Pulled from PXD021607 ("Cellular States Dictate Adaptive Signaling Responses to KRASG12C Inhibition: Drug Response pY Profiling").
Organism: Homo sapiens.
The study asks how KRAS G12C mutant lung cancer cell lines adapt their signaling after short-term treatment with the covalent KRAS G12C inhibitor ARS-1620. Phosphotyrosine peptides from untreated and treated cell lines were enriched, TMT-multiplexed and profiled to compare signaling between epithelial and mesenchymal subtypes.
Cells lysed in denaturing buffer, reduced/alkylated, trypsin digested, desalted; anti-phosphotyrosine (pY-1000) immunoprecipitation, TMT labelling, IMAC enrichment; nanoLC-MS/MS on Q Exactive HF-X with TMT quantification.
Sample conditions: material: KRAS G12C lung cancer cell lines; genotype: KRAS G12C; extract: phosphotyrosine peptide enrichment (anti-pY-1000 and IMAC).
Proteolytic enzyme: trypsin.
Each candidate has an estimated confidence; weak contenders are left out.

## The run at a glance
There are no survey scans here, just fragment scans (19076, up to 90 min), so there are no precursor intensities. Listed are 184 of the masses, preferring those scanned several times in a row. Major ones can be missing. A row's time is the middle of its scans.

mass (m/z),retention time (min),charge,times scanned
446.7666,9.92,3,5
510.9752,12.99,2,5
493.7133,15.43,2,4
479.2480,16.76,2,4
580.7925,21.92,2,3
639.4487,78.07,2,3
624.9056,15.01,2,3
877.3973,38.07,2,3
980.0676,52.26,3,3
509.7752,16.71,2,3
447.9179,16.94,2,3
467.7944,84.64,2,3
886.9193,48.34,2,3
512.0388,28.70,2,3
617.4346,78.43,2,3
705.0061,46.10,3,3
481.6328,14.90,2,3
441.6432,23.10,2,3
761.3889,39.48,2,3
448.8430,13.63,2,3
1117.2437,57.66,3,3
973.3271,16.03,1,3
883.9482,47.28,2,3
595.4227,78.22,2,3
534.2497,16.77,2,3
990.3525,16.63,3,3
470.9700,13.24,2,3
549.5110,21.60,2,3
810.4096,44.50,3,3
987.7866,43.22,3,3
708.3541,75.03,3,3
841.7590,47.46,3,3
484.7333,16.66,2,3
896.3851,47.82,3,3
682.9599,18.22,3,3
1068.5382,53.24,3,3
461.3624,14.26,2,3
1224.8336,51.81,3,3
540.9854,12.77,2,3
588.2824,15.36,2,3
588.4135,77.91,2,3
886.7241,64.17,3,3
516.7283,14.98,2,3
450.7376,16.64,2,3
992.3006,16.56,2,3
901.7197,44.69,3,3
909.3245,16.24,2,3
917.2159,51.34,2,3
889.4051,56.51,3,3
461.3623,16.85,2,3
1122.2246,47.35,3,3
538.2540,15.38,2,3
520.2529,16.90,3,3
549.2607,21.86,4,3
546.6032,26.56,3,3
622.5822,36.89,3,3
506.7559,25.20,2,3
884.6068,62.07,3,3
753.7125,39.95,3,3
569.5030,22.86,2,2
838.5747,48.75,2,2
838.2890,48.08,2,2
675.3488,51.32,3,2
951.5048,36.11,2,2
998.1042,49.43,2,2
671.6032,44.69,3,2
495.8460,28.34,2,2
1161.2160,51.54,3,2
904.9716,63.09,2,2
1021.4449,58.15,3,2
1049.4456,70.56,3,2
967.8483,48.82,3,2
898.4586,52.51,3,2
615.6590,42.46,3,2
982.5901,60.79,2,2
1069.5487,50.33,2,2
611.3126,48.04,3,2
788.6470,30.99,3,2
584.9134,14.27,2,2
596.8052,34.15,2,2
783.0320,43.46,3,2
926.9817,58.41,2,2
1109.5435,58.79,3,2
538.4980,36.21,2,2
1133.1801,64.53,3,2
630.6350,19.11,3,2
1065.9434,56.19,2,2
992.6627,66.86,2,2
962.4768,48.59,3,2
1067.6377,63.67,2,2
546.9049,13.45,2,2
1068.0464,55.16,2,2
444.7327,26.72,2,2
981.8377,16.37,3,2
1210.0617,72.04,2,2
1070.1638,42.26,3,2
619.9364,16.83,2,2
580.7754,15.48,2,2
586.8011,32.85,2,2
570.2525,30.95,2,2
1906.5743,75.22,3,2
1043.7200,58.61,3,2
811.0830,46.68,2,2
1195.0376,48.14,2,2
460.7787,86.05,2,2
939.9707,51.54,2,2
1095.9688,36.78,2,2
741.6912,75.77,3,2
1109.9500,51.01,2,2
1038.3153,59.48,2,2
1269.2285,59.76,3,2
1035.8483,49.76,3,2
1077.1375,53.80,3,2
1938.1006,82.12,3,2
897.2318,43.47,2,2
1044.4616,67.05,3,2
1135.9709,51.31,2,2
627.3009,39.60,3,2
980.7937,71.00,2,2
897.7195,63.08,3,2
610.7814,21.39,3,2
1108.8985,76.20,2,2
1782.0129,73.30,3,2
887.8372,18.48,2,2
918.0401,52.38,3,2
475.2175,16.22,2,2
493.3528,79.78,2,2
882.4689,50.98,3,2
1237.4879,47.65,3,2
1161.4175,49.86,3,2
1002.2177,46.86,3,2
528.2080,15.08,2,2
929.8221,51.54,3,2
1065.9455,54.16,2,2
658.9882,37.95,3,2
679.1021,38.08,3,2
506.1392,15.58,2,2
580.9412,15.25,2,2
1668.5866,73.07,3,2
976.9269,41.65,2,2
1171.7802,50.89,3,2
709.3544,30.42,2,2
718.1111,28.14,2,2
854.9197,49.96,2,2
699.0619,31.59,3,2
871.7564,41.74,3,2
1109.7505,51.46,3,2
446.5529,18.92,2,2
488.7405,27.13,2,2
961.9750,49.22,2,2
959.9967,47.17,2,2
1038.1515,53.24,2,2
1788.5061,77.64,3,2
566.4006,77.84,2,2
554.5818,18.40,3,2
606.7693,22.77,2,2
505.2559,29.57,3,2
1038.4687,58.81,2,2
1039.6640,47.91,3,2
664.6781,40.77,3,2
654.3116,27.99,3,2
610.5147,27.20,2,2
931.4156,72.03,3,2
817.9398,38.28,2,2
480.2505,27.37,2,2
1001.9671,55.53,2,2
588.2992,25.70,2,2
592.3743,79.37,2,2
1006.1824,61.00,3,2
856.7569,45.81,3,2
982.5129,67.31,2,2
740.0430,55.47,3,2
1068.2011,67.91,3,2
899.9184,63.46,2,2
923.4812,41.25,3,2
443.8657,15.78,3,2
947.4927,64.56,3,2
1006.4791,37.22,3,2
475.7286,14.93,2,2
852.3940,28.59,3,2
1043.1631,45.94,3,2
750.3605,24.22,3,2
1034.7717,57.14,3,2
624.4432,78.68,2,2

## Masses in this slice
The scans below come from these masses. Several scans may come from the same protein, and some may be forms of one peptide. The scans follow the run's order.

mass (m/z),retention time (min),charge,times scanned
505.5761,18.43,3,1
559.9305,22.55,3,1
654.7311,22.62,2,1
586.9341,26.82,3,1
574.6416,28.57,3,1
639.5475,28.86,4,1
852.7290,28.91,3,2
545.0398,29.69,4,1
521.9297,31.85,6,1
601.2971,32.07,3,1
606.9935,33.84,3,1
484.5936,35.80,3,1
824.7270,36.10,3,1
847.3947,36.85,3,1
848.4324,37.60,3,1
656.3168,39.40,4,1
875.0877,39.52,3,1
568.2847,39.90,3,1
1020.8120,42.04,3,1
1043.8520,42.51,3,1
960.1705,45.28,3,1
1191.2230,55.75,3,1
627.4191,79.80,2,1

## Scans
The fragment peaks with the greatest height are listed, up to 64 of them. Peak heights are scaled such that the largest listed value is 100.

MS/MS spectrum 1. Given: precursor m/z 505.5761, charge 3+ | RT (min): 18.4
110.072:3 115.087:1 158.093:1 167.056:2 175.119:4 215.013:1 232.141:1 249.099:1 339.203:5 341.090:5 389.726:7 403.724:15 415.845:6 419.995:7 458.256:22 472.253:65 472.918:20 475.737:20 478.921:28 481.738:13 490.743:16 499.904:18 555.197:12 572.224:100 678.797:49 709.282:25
Peptide call: [TMT6plex]-GAYREHPY[Phospho]GR
Confidence: near certain
Next best: none found
Protein: KH domain-containing, RNA-binding, signal transduction-associated protein 1 (KHDRBS1, Q07666)
Fragment assignments:
110.072: imm(H)
158.093: y1-NH3
175.119: y1
232.141: y2
339.203: b4^2
341.090: internal PY[Phospho]
403.724: b5^2
472.253: b6^2
472.918: parent-H3PO4^3
499.904: parent-NH3^3
555.197: y4-NH3
572.224: y4
709.282: y5

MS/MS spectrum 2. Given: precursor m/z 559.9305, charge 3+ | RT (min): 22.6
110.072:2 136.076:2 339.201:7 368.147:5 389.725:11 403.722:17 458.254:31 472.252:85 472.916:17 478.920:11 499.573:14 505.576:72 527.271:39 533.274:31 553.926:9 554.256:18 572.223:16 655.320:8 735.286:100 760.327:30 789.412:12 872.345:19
Compared with scan 1, the neutral mass is about 163.06 Da heavier. Shared peaks include that scan's b4^2, b5^2 and b6^2. Shifted by that mass: scan 1's y4 to 735.286 (y5 here), y5 to 872.345 (y6 here).
Peptide call: [TMT6plex]-GAYREHPY[Phospho]GRY
Confidence: likely
Next best: [TMT6plex]-GAYREHPYGRY[Phospho] - long shot
Positional isomers that this scan does not fully resolve.
Protein: KH domain-containing, RNA-binding, signal transduction-associated protein 1 (KHDRBS1, Q07666)
Fragment assignments (best match):
110.072: imm(H)
136.076: imm(Y)
339.201: b4^2
368.147: y5^2
403.722: b5^2
472.252: b6^2
527.271: parent-H3PO4^3
553.926: parent-H2O^3
554.256: parent-NH3^3
735.286: y5
789.412: b5-NH3
872.345: y6

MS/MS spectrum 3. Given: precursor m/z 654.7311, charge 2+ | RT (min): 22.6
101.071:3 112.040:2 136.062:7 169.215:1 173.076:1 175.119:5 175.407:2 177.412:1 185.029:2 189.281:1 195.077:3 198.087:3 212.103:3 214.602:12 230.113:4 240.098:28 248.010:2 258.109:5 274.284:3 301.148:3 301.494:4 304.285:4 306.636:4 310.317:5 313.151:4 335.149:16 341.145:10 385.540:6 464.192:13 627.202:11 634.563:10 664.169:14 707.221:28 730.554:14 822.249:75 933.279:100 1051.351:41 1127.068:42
Peptide call: [Acetyl]-SQTQDY[Phospho]EC[Carbamidomethyl]R
Confidence: near certain
Next best: none found
Protein: Rho GTPase-activating protein 39 (ARHGAP39, Q9C0H5)
Fragment assignments:
101.071: imm(Q)
175.119: y1
230.113: a2
240.098: b2-H2O
258.109: b2
335.149: y2
341.145: b3-H2O
464.192: y3
707.221: y4
822.249: y5
933.279: y6-NH3
1051.351: y7

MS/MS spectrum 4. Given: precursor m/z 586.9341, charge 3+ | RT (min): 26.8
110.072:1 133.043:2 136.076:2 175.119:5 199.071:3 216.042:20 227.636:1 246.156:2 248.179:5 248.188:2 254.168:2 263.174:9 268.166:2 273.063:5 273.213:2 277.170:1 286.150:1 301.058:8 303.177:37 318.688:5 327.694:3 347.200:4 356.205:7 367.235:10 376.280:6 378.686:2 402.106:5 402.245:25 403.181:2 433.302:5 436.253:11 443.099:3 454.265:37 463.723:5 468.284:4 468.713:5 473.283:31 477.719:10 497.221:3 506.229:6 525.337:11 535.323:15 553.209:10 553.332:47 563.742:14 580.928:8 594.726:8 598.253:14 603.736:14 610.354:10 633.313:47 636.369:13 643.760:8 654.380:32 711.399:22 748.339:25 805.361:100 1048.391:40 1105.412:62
Peptide call: [TMT6plex]-HSVTGY[Phospho]GDC[Carbamidomethyl]AVGAR
Confidence: near certain
Next best: none found
Protein: LIM domain-containing protein ajuba (AJUBA, Q96IF1)
Fragment assignments:
110.072: imm(H)
133.043: imm(C(cam))
136.076: imm(Y)
175.119: y1
216.042: imm(Y(ph))
227.636: b2^2
246.156: y2
268.166: b3-H2O^2
273.063: internal GY[Phospho]-CO
277.170: b3^2
286.150: y3-NH3
301.058: internal GY[Phospho]
303.177: y3
318.688: b4-H2O^2
327.694: b4^2
347.200: b5-H2O^2
356.205: b5^2
367.235: b1
402.106: internal TGY[Phospho]
402.245: y4
403.181: y8^2
436.253: b2-H2O
454.265: b2
468.713: b6-H2O^2
473.283: y5
477.719: b6^2
497.221: b7-H2O^2
506.229: b7^2
525.337: a3
535.323: b3-H2O
553.209: y10^2
553.332: b3
563.742: b8^2
580.928: parent-H2O^3
594.726: y11-H2O^2
603.736: y11^2
633.313: y6
636.369: b4-H2O
643.760: b9^2
654.380: b4
711.399: b5
748.339: y7
805.361: y8
1048.391: y9
1105.412: y10

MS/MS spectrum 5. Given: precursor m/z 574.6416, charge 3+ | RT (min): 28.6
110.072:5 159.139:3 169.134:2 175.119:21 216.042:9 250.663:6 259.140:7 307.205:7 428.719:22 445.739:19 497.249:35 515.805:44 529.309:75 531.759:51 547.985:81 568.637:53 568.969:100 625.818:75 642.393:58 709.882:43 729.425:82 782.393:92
Peptide call: [TMT6plex]-NRLY[Phospho]HSLGPVTR
Confidence: near certain
Next best: none found
Protein: Ras-specific guanine nucleotide-releasing factor RalGPS2 (RALGPS2, Q86X27)
Fragment assignments:
110.072: imm(H)
175.119: y1
216.042: imm(Y(ph))
250.663: b2^2
259.140: y2-NH3
307.205: b3^2
428.719: b4^2
497.249: b5^2
529.309: y5
531.759: b6-H2O^2
568.637: parent-H2O^3
568.969: parent-NH3^3
625.818: b8^2
642.393: y6
729.425: y7

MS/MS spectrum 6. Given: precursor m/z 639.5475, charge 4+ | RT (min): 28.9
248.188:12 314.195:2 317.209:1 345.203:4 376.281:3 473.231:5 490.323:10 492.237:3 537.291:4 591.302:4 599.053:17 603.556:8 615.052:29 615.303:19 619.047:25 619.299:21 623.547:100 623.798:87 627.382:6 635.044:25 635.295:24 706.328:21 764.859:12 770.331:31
Peptide call: [TMT6plex]-DM[Oxidation]YDK[TMT6plex]EY[Phospho]Y[Phospho]SVHNK[TMT6plex]
Confidence: likely
Next best: [TMT6plex]-DM[Oxidation]YDK[TMT6plex]EYY[Phospho]S[Phospho]VHNK[TMT6plex] - long shot; [TMT6plex]-DM[Oxidation]YDK[TMT6plex]EY[Phospho]YS[Phospho]VHNK[TMT6plex] - long shot
Positional isomers that this scan does not fully resolve.
Protein: Hepatocyte growth factor receptor (MET, P08581)
Fragment assignments (best match):
314.195: y3^2
317.209: a1
345.203: b1
376.281: y1
490.323: y2
492.237: b2
591.302: b3-CH4SO
615.052: parent-H3PO4^4
615.303: parent-H3PO4^4+i
623.547: parent-CH4SO^4
623.798: parent-CH4SO^4+i
627.382: y3
635.044: parent-H2O^4
635.295: parent-NH3^4
706.328: b4-CH4SO
770.331: b4

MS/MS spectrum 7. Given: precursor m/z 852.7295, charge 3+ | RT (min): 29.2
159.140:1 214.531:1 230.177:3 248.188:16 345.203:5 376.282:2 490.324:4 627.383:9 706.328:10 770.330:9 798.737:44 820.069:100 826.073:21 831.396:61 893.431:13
Peptide call: [TMT6plex]-DM[Oxidation]YDK[TMT6plex]EY[Phospho]Y[Phospho]SVHNK[TMT6plex] at M+1
Confidence: likely
Next best: none found
Protein: Hepatocyte growth factor receptor (MET, P08581), if the peptide is right
Fragment assignments:
345.203: b1
376.282: y1
490.324: y2
627.383: y3
706.328: b4-CH4SO
770.330: b4
893.431: y9^2

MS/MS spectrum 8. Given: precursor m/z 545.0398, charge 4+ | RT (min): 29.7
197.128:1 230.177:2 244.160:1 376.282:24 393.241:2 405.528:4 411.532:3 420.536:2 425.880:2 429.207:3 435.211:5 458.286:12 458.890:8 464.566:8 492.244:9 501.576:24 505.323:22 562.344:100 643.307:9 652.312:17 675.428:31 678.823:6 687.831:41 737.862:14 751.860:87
Peptide call: [TMT6plex]-IDHY[Phospho]RHTAAQLGEK[TMT6plex]
Confidence: near certain
Next best: none found
Protein: Solute carrier family 12 member 2 (SLC12A2, P55011)
Fragment assignments:
244.160: y2-H2O^2
376.282: y1
393.241: y5-H2O^2
411.532: b7^3
435.211: b8^3
458.286: b2
458.890: b9^3
501.576: b10^3
505.323: y2
562.344: y3
643.307: b8-H2O^2
652.312: b8^2
675.428: y4
678.823: b9-H2O^2
687.831: b9^2
751.860: b10^2

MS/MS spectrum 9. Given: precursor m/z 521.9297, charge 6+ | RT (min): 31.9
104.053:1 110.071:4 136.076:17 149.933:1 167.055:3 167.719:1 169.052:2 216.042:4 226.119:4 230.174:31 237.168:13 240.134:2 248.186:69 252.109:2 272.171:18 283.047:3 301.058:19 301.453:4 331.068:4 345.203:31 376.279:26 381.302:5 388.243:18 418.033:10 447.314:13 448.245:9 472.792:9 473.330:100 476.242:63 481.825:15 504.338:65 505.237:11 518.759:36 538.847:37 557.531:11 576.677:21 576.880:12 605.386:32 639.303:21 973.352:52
Peptide call: [TMT6plex]-DMYDK[TMT6plex]EY[Phospho]Y[Phospho]SVHNK[TMT6plex]TGAK[TMT6plex] at M+1
Confidence: toss-up
Next best: [TMT6plex]-DMYDK[TMT6plex]EY[Phospho]YS[Phospho]VHNK[TMT6plex]TGAK[TMT6plex] at M+1 - long shot; [TMT6plex]-DMYDK[TMT6plex]EYY[Phospho]S[Phospho]VHNK[TMT6plex]TGAK[TMT6plex] at M+1 - long shot
Positional isomers that this scan does not fully resolve.
Protein: Hepatocyte growth factor receptor (MET, P08581)
Fragment assignments (best match):
104.053: imm(M)
110.071: imm(H)
136.076: imm(Y)
216.042: imm(Y(ph))
252.109: internal HN
345.203: b1
376.279: y1
447.314: y2
448.245: a2
476.242: b2
481.825: y5^2
504.338: y3
518.759: parent-H2O^6
538.847: y6^2
605.386: y4
639.303: b3

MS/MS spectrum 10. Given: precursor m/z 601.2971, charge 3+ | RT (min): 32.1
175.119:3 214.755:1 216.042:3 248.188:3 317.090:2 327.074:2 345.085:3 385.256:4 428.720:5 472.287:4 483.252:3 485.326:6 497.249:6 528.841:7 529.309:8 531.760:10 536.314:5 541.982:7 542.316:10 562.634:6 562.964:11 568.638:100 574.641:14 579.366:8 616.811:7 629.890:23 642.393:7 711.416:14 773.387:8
Relative to scan 5, this peptide measures about 79.97 Da heavier. The peaks in common include scan 5's b4^2, b5^2, y1, y5 and y6.
Peptide call: [TMT6plex]-NRLY[Phospho]HS[Phospho]LGPVTR
Confidence: near certain
Next best: none found
Protein: Ras-specific guanine nucleotide-releasing factor RalGPS2 (RALGPS2, Q86X27)
Fragment assignments:
175.119: y1
216.042: imm(Y(ph))
428.720: b4^2
472.287: y4
497.249: b5^2
529.309: y5
531.760: b6-H3PO4^2
568.638: parent-H3PO4^3
616.811: b8-H3PO4^2
642.393: y6
711.416: y7-H3PO4

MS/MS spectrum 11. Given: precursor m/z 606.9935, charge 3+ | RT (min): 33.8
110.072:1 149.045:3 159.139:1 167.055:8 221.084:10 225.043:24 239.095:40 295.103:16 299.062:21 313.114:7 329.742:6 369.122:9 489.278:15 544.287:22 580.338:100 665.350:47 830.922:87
Peptide call: [TMT6plex]-K[TMT6plex]AAY[Phospho]DIEVNTR at M+1
Confidence: toss-up
Next best: none found
Protein: Flotillin-1 (FLOT1, O75955), if the peptide is right
Fragment assignments:
329.742: b2^2
489.278: y4
544.287: b5^2
665.350: b7^2

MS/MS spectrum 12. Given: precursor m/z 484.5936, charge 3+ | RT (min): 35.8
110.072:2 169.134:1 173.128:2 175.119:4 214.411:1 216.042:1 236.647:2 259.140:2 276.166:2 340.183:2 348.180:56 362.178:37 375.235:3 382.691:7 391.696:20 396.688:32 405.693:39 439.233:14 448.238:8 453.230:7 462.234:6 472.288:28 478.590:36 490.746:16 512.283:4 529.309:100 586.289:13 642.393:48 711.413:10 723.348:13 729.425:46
Against scan 5, the neutral mass is about 270.14 Da lighter. The peaks in common include scan 5's y1, y5, y6 and y7. Moved by the same mass, divided by the ion's charge: that scan's b5^2 to 362.178 (b3^2 here), b8^2 to 490.746 (b6^2 here).
Peptide call: [TMT6plex]-LY[Phospho]HSLGPVTR
Confidence: near certain
Next best: none found
Protein: Ras-specific guanine nucleotide-releasing factor RalGPS2 (RALGPS2, Q86X27)
Fragment assignments:
110.072: imm(H)
175.119: y1
216.042: imm(Y(ph))
236.647: y4^2
259.140: y2-NH3
276.166: y2
362.178: b3^2
375.235: y3
396.688: b4-H2O^2
405.693: b4^2
453.230: b5-H2O^2
462.234: b5^2
472.288: y4
478.590: parent-H2O^3
490.746: b6^2
512.283: y5-NH3
529.309: y5
586.289: b2
642.393: y6
711.413: y7-H2O
723.348: b3
729.425: y7

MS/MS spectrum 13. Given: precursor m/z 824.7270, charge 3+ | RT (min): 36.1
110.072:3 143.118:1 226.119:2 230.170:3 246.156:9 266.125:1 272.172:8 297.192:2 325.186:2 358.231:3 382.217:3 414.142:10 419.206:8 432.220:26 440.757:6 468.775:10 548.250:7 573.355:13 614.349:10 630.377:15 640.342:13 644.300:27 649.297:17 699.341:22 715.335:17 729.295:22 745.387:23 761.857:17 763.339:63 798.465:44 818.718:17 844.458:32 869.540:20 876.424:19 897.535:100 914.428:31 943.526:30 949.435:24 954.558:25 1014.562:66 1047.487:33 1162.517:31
Peptide call: [TMT6plex]-QQQMVVAHQY[Phospho]SFAPDGEAR at M+1
Confidence: very likely
Next best: none found
Protein: Tensin-3 (TNS3, Q68CZ2)
Fragment assignments:
110.072: imm(H)
230.170: intact tag
246.156: y2
266.125: internal HQ
358.231: b1
432.220: y4
614.349: b3
640.342: b9^2
644.300: y6
715.335: y7
729.295: y12^2
745.387: b4
761.857: b10^2
818.718: parent-NH3^3
844.458: b5
914.428: b13^2
943.526: b6
949.435: y9
1014.562: b7

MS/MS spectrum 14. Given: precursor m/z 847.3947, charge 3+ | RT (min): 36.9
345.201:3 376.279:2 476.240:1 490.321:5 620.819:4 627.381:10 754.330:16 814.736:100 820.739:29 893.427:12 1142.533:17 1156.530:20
Peptide call: [TMT6plex]-DMYDK[TMT6plex]EY[Phospho]Y[Phospho]SVHNK[TMT6plex] at M+1
Confidence: likely
Next best: [TMT6plex]-DMYDK[TMT6plex]EY[Phospho]YS[Phospho]VHNK[TMT6plex] at M+1 - long shot; [TMT6plex]-DMYDK[TMT6plex]EYY[Phospho]S[Phospho]VHNK[TMT6plex] at M+1 - long shot
Positional isomers that this scan does not fully resolve.
Protein: Hepatocyte growth factor receptor (MET, P08581)
Fragment assignments (best match):
345.201: b1
376.279: y1
476.240: b2
490.321: y2
620.819: b6^2
627.381: y3
754.330: b4
893.427: y9^2

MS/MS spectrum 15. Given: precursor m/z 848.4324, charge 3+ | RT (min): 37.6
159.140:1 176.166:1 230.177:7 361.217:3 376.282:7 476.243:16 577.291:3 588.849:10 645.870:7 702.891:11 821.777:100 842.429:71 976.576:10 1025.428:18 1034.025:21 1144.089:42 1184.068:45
Peptide call: [TMT6plex]-MDTC[Carbamidomethyl]SSNLNNSIY[Phospho]K[TMT6plex]K[TMT6plex] at M+1
Confidence: very likely
Next best: none found
Protein: Proteinase-activated receptor 1 (F2R, P25116)
Fragment assignments:
361.217: b1
376.282: y1
476.243: b2
577.291: b3
588.849: y5^2
645.870: y6^2
702.891: y7^2
842.429: parent-NH3^3
976.576: y3
1025.428: b7
1034.025: y13^2

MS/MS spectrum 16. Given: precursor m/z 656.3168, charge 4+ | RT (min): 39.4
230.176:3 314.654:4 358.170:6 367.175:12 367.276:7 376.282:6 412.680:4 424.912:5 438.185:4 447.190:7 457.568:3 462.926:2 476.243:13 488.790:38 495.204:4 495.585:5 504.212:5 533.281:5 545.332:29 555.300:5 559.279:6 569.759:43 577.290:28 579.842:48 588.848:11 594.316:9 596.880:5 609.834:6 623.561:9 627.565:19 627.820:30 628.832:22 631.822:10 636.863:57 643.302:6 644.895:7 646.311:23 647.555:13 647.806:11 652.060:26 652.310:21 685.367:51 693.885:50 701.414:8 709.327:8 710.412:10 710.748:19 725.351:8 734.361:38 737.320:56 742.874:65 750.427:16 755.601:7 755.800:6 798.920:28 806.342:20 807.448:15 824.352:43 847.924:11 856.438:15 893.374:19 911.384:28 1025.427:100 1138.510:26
Peptide call: [TMT6plex]-MDTC[Carbamidomethyl]SSNLNNS[Phospho]IY[Phospho]K[TMT6plex]K[TMT6plex]
Confidence: near certain
Next best: none found
Protein: Proteinase-activated receptor 1 (F2R, P25116)
Fragment assignments:
367.276: y2^2
376.282: y1
457.568: y6^3
476.243: b2
488.790: y3^2
495.585: y7^3
533.281: y8^3
545.332: y4^2
559.279: b3-H2O
577.290: b3
579.842: y5-H3PO4^2
628.832: y5^2
631.822: parent-H3PO4^4
636.863: y6-H3PO4^2
652.060: parent-NH3^4
652.310: parent-NH3^4+i
693.885: y7-H3PO4^2
709.327: a4
734.361: y7-NH3^2
737.320: b4
742.874: y7^2
750.427: y8-H3PO4^2
806.342: b5-H2O
807.448: y9-H3PO4^2
824.352: b5
847.924: y9-NH3^2
856.438: y9^2
893.374: b6-H2O
911.384: b6
1025.427: b7
1138.510: b8

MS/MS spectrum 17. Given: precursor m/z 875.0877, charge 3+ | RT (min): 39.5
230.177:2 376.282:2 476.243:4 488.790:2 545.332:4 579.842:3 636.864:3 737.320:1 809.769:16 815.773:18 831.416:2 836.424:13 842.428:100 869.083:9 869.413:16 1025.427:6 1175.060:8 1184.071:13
Peptide call: [TMT6plex]-MDTC[Carbamidomethyl]SSNLNNS[Phospho]IY[Phospho]K[TMT6plex]K[TMT6plex] at M+1
Confidence: very likely
Next best: none found
Protein: Proteinase-activated receptor 1 (F2R, P25116)
Fragment assignments:
376.282: y1
476.243: b2
488.790: y3^2
545.332: y4^2
579.842: y5-H3PO4^2
636.864: y6-H3PO4^2
737.320: b4
869.083: parent-NH3^3
869.413: parent-NH3^3+i
1025.427: b7

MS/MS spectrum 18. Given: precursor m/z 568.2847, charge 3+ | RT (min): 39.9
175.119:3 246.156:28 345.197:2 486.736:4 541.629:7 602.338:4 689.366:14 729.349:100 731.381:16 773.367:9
Peptide call: [TMT6plex]-DLGSELVRY[Phospho]DAR
Confidence: very likely
Next best: none found
Protein: Hepatocyte growth factor receptor (MET, P08581)
Fragment assignments:
175.119: y1
246.156: y2
345.197: b1
486.736: y7^2
602.338: b4
729.349: b10^2
731.381: b5

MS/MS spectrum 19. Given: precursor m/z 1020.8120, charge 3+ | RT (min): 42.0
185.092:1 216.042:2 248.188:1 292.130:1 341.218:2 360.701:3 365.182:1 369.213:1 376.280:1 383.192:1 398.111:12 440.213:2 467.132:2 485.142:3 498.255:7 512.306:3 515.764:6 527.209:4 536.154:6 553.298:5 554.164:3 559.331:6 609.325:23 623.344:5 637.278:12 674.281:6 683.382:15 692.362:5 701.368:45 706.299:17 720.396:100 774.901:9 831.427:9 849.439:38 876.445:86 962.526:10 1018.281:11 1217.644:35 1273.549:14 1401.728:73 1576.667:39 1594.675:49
Peptide call: [TMT6plex]-M[Oxidation]QAY[Phospho]SNPGYSSFPSPTGLEPSC[Carbamidomethyl]K[TMT6plex] at M+1
Confidence: toss-up
Next best: [TMT6plex]-M[Oxidation]QAYS[Phospho]NPGYSSFPSPTGLEPSC[Carbamidomethyl]K[TMT6plex] at M+1 - long shot; [TMT6plex]-M[Oxidation]QAYSNPGY[Phospho]SSFPSPTGLEPSC[Carbamidomethyl]K[TMT6plex] at M+1 - long shot
Positional isomers that this scan does not fully resolve.
Protein: E3 ubiquitin-protein ligase rififylin (RFFL, Q8WZ73), if the peptide is right
Fragment assignments (best match):
185.092: internal PS
216.042: imm(Y(ph))
360.701: y4^2
369.213: internal PTGL
376.280: y1
383.192: internal PSPT
440.213: internal PSPTG
498.255: internal PTGLE
512.306: b3-CH4SO
553.298: internal PSPTGL
609.325: y9^2
623.344: y3
692.362: y11-H2O^2
701.368: y11^2
720.396: y4
774.901: y12^2
831.427: y5-H2O
849.439: y5
962.526: y6
1217.644: y9
1273.549: b9-CH4SO
1401.728: y11

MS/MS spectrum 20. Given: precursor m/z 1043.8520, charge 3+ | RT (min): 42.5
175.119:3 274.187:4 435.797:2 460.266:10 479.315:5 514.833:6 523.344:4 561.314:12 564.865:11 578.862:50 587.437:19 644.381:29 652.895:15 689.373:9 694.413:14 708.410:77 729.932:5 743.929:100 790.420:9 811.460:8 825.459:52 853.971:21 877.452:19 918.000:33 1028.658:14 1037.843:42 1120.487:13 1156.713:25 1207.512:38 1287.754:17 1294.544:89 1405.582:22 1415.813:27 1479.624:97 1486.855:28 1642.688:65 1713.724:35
Peptide call: [TMT6plex]-K[TMT6plex]PSVSAQMQAYGQSSY[Phospho]STQTWVR at M+1
Confidence: near certain
Next best: none found
Protein: Tensin-3 (TNS3, Q68CZ2)
Fragment assignments:
175.119: y1
274.187: y2
435.797: b4^2
460.266: y3
479.315: b5^2
514.833: b6^2
561.314: y4
578.862: b7^2
587.437: b1
644.381: b8^2
689.373: y5
708.410: b9^2
743.929: b10^2
790.420: y6
825.459: b11^2
853.971: b12^2
877.452: y7
918.000: b13^2
1028.658: b6
1037.843: parent-NH3^3
1120.487: y8
1156.713: b7
1207.512: y9
1287.754: b8
1294.544: y10
1405.582: y11-NH3
1415.813: b9
1479.624: y12
1486.855: b10
1642.688: y13
1713.724: y14

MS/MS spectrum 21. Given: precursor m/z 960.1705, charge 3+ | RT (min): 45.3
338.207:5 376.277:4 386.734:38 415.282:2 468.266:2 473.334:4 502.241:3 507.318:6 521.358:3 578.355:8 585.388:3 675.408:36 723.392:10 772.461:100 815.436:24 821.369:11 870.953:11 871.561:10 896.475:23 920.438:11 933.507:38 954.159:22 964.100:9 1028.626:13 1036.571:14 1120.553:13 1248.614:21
Peptide call: [TMT6plex]-C[Carbamidomethyl]TNSEVTVQPSPYLSY[Phospho]RLPK[TMT6plex] at M+1
Confidence: toss-up
Next best: [TMT6plex]-C[Carbamidomethyl]TNSEVTVQPSPY[Phospho]LSYRLPK[TMT6plex] at M+1 - toss-up
Positional isomers that this scan does not fully resolve.
Protein: Translation initiation factor eIF2 assembly protein (CDC123, O75794)
Fragment assignments (best match):
376.277: y1
473.334: y2
723.392: y9^2
815.436: y11^2
821.369: b5
870.953: y12-NH3^2
920.438: b6
954.159: parent-NH3^3
1120.553: b8
1248.614: b9

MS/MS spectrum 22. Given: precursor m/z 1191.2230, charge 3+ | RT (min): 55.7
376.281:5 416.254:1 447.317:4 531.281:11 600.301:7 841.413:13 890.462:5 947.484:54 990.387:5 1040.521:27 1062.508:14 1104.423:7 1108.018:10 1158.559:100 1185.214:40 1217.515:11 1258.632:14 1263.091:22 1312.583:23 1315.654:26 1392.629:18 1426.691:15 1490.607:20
Peptide call: [TMT6plex]-WDS[Phospho]YENLSADGEVLHTQGPVDGSLY[Phospho]AK[TMT6plex] at M+2
Confidence: very likely
Next best: [TMT6plex]-WDSY[Phospho]ENLSADGEVLHTQGPVDGSLY[Phospho]AK[TMT6plex] at M+2 - long shot
Positional isomers that this scan does not fully resolve.
Protein: Tensin-3 (TNS3, Q68CZ2)
Fragment assignments (best match):
376.281: y1
416.254: b1
447.317: y2
531.281: b2
600.301: b3-H3PO4
841.413: y13^2
890.462: y5
947.484: y6
990.387: b5
1040.521: y17^2
1062.508: y7
1104.423: b6
1217.515: b7
1258.632: y9
1263.091: b21-H3PO4^2
1315.654: y10
1392.629: b10-H3PO4
1426.691: y11-NH3
1490.607: b10

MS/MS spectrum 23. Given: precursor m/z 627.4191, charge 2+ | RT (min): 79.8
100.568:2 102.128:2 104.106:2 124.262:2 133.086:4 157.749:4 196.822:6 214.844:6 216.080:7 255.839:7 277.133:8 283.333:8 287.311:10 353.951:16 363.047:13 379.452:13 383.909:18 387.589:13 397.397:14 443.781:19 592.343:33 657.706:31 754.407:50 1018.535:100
Peptide call: no peptide assigned

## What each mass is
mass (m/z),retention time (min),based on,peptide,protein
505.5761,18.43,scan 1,[TMT6plex]-GAYREHPY[Phospho]GR,KHDRBS1
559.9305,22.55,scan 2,[TMT6plex]-GAYREHPY[Phospho]GRY (site uncertain),KHDRBS1
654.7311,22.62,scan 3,[Acetyl]-SQTQDY[Phospho]EC[Carbamidomethyl]R,ARHGAP39
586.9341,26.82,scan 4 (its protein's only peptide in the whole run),[TMT6plex]-HSVTGY[Phospho]GDC[Carbamidomethyl]AVGAR,AJUBA (rests on one peptide)
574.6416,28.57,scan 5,[TMT6plex]-NRLY[Phospho]HSLGPVTR,RALGPS2
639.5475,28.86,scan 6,[TMT6plex]-DM[Oxidation]YDK[TMT6plex]EY[Phospho]Y[Phospho]SVHNK[TMT6plex] (site uncertain),MET
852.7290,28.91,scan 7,[TMT6plex]-DM[Oxidation]YDK[TMT6plex]EY[Phospho]Y[Phospho]SVHNK[TMT6plex] at M+1 (uncertain),"MET, if the peptide is right"
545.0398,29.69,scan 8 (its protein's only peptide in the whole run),[TMT6plex]-IDHY[Phospho]RHTAAQLGEK[TMT6plex],SLC12A2 (rests on one peptide)
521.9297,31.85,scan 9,[TMT6plex]-DMYDK[TMT6plex]EY[Phospho]Y[Phospho]SVHNK[TMT6plex]TGAK[TMT6plex] at M+1 (site uncertain),MET
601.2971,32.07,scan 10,[TMT6plex]-NRLY[Phospho]HS[Phospho]LGPVTR,RALGPS2
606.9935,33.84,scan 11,[TMT6plex]-K[TMT6plex]AAY[Phospho]DIEVNTR at M+1 (uncertain),"FLOT1, if the peptide is right"
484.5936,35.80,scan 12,[TMT6plex]-LY[Phospho]HSLGPVTR,RALGPS2
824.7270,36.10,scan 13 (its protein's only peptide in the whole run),[TMT6plex]-QQQMVVAHQY[Phospho]SFAPDGEAR at M+1,TNS3 (rests on one peptide)
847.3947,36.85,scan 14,[TMT6plex]-DMYDK[TMT6plex]EY[Phospho]Y[Phospho]SVHNK[TMT6plex] at M+1 (site uncertain),MET
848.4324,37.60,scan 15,[TMT6plex]-MDTC[Carbamidomethyl]SSNLNNSIY[Phospho]K[TMT6plex]K[TMT6plex] at M+1,F2R
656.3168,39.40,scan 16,[TMT6plex]-MDTC[Carbamidomethyl]SSNLNNS[Phospho]IY[Phospho]K[TMT6plex]K[TMT6plex],F2R
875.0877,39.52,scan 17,[TMT6plex]-MDTC[Carbamidomethyl]SSNLNNS[Phospho]IY[Phospho]K[TMT6plex]K[TMT6plex] at M+1,F2R
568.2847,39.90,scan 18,[TMT6plex]-DLGSELVRY[Phospho]DAR,MET
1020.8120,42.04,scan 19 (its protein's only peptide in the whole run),[TMT6plex]-M[Oxidation]QAY[Phospho]SNPGYSSFPSPTGLEPSC[Carbamidomethyl]K[TMT6plex] at M+1 (uncertain),"RFFL, if the peptide is right (rests on one peptide)"
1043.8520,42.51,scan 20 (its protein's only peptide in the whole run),[TMT6plex]-K[TMT6plex]PSVSAQMQAYGQSSY[Phospho]STQTWVR at M+1,TNS3 (rests on one peptide)
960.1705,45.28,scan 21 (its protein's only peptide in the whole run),[TMT6plex]-C[Carbamidomethyl]TNSEVTVQPSPYLSY[Phospho]RLPK[TMT6plex] at M+1 (site uncertain),CDC123 (rests on one peptide)
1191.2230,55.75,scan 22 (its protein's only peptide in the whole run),[TMT6plex]-WDS[Phospho]YENLSADGEVLHTQGPVDGSLY[Phospho]AK[TMT6plex] at M+2 (site uncertain),TNS3 (rests on one peptide)
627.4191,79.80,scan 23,no label,-

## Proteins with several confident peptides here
- Scans 1 and 2: 2 peptides of KH domain-containing, RNA-binding, signal transduction-associated protein 1 (KHDRBS1, Q07666). These scans cover residues 433-443 of its 443 residues.
- Scans 5, 10 and 12: 2 peptides of Ras-specific guanine nucleotide-releasing factor RalGPS2 (RALGPS2, Q86X27). These scans cover residues 417-428 of its 583 residues.
- Scans 6, 9, 14 and 18: 3 peptides of Hepatocyte growth factor receptor (MET, P08581). These scans cover residues 963-974 and 1228-1244 of its 1390 residues. Scan 7 may belong here too.
- Scans 13, 20 and 22: 3 peptides of Tensin-3 (TNS3, Q68CZ2). These scans cover residues 330-356 and 569-610 of its 1445 residues.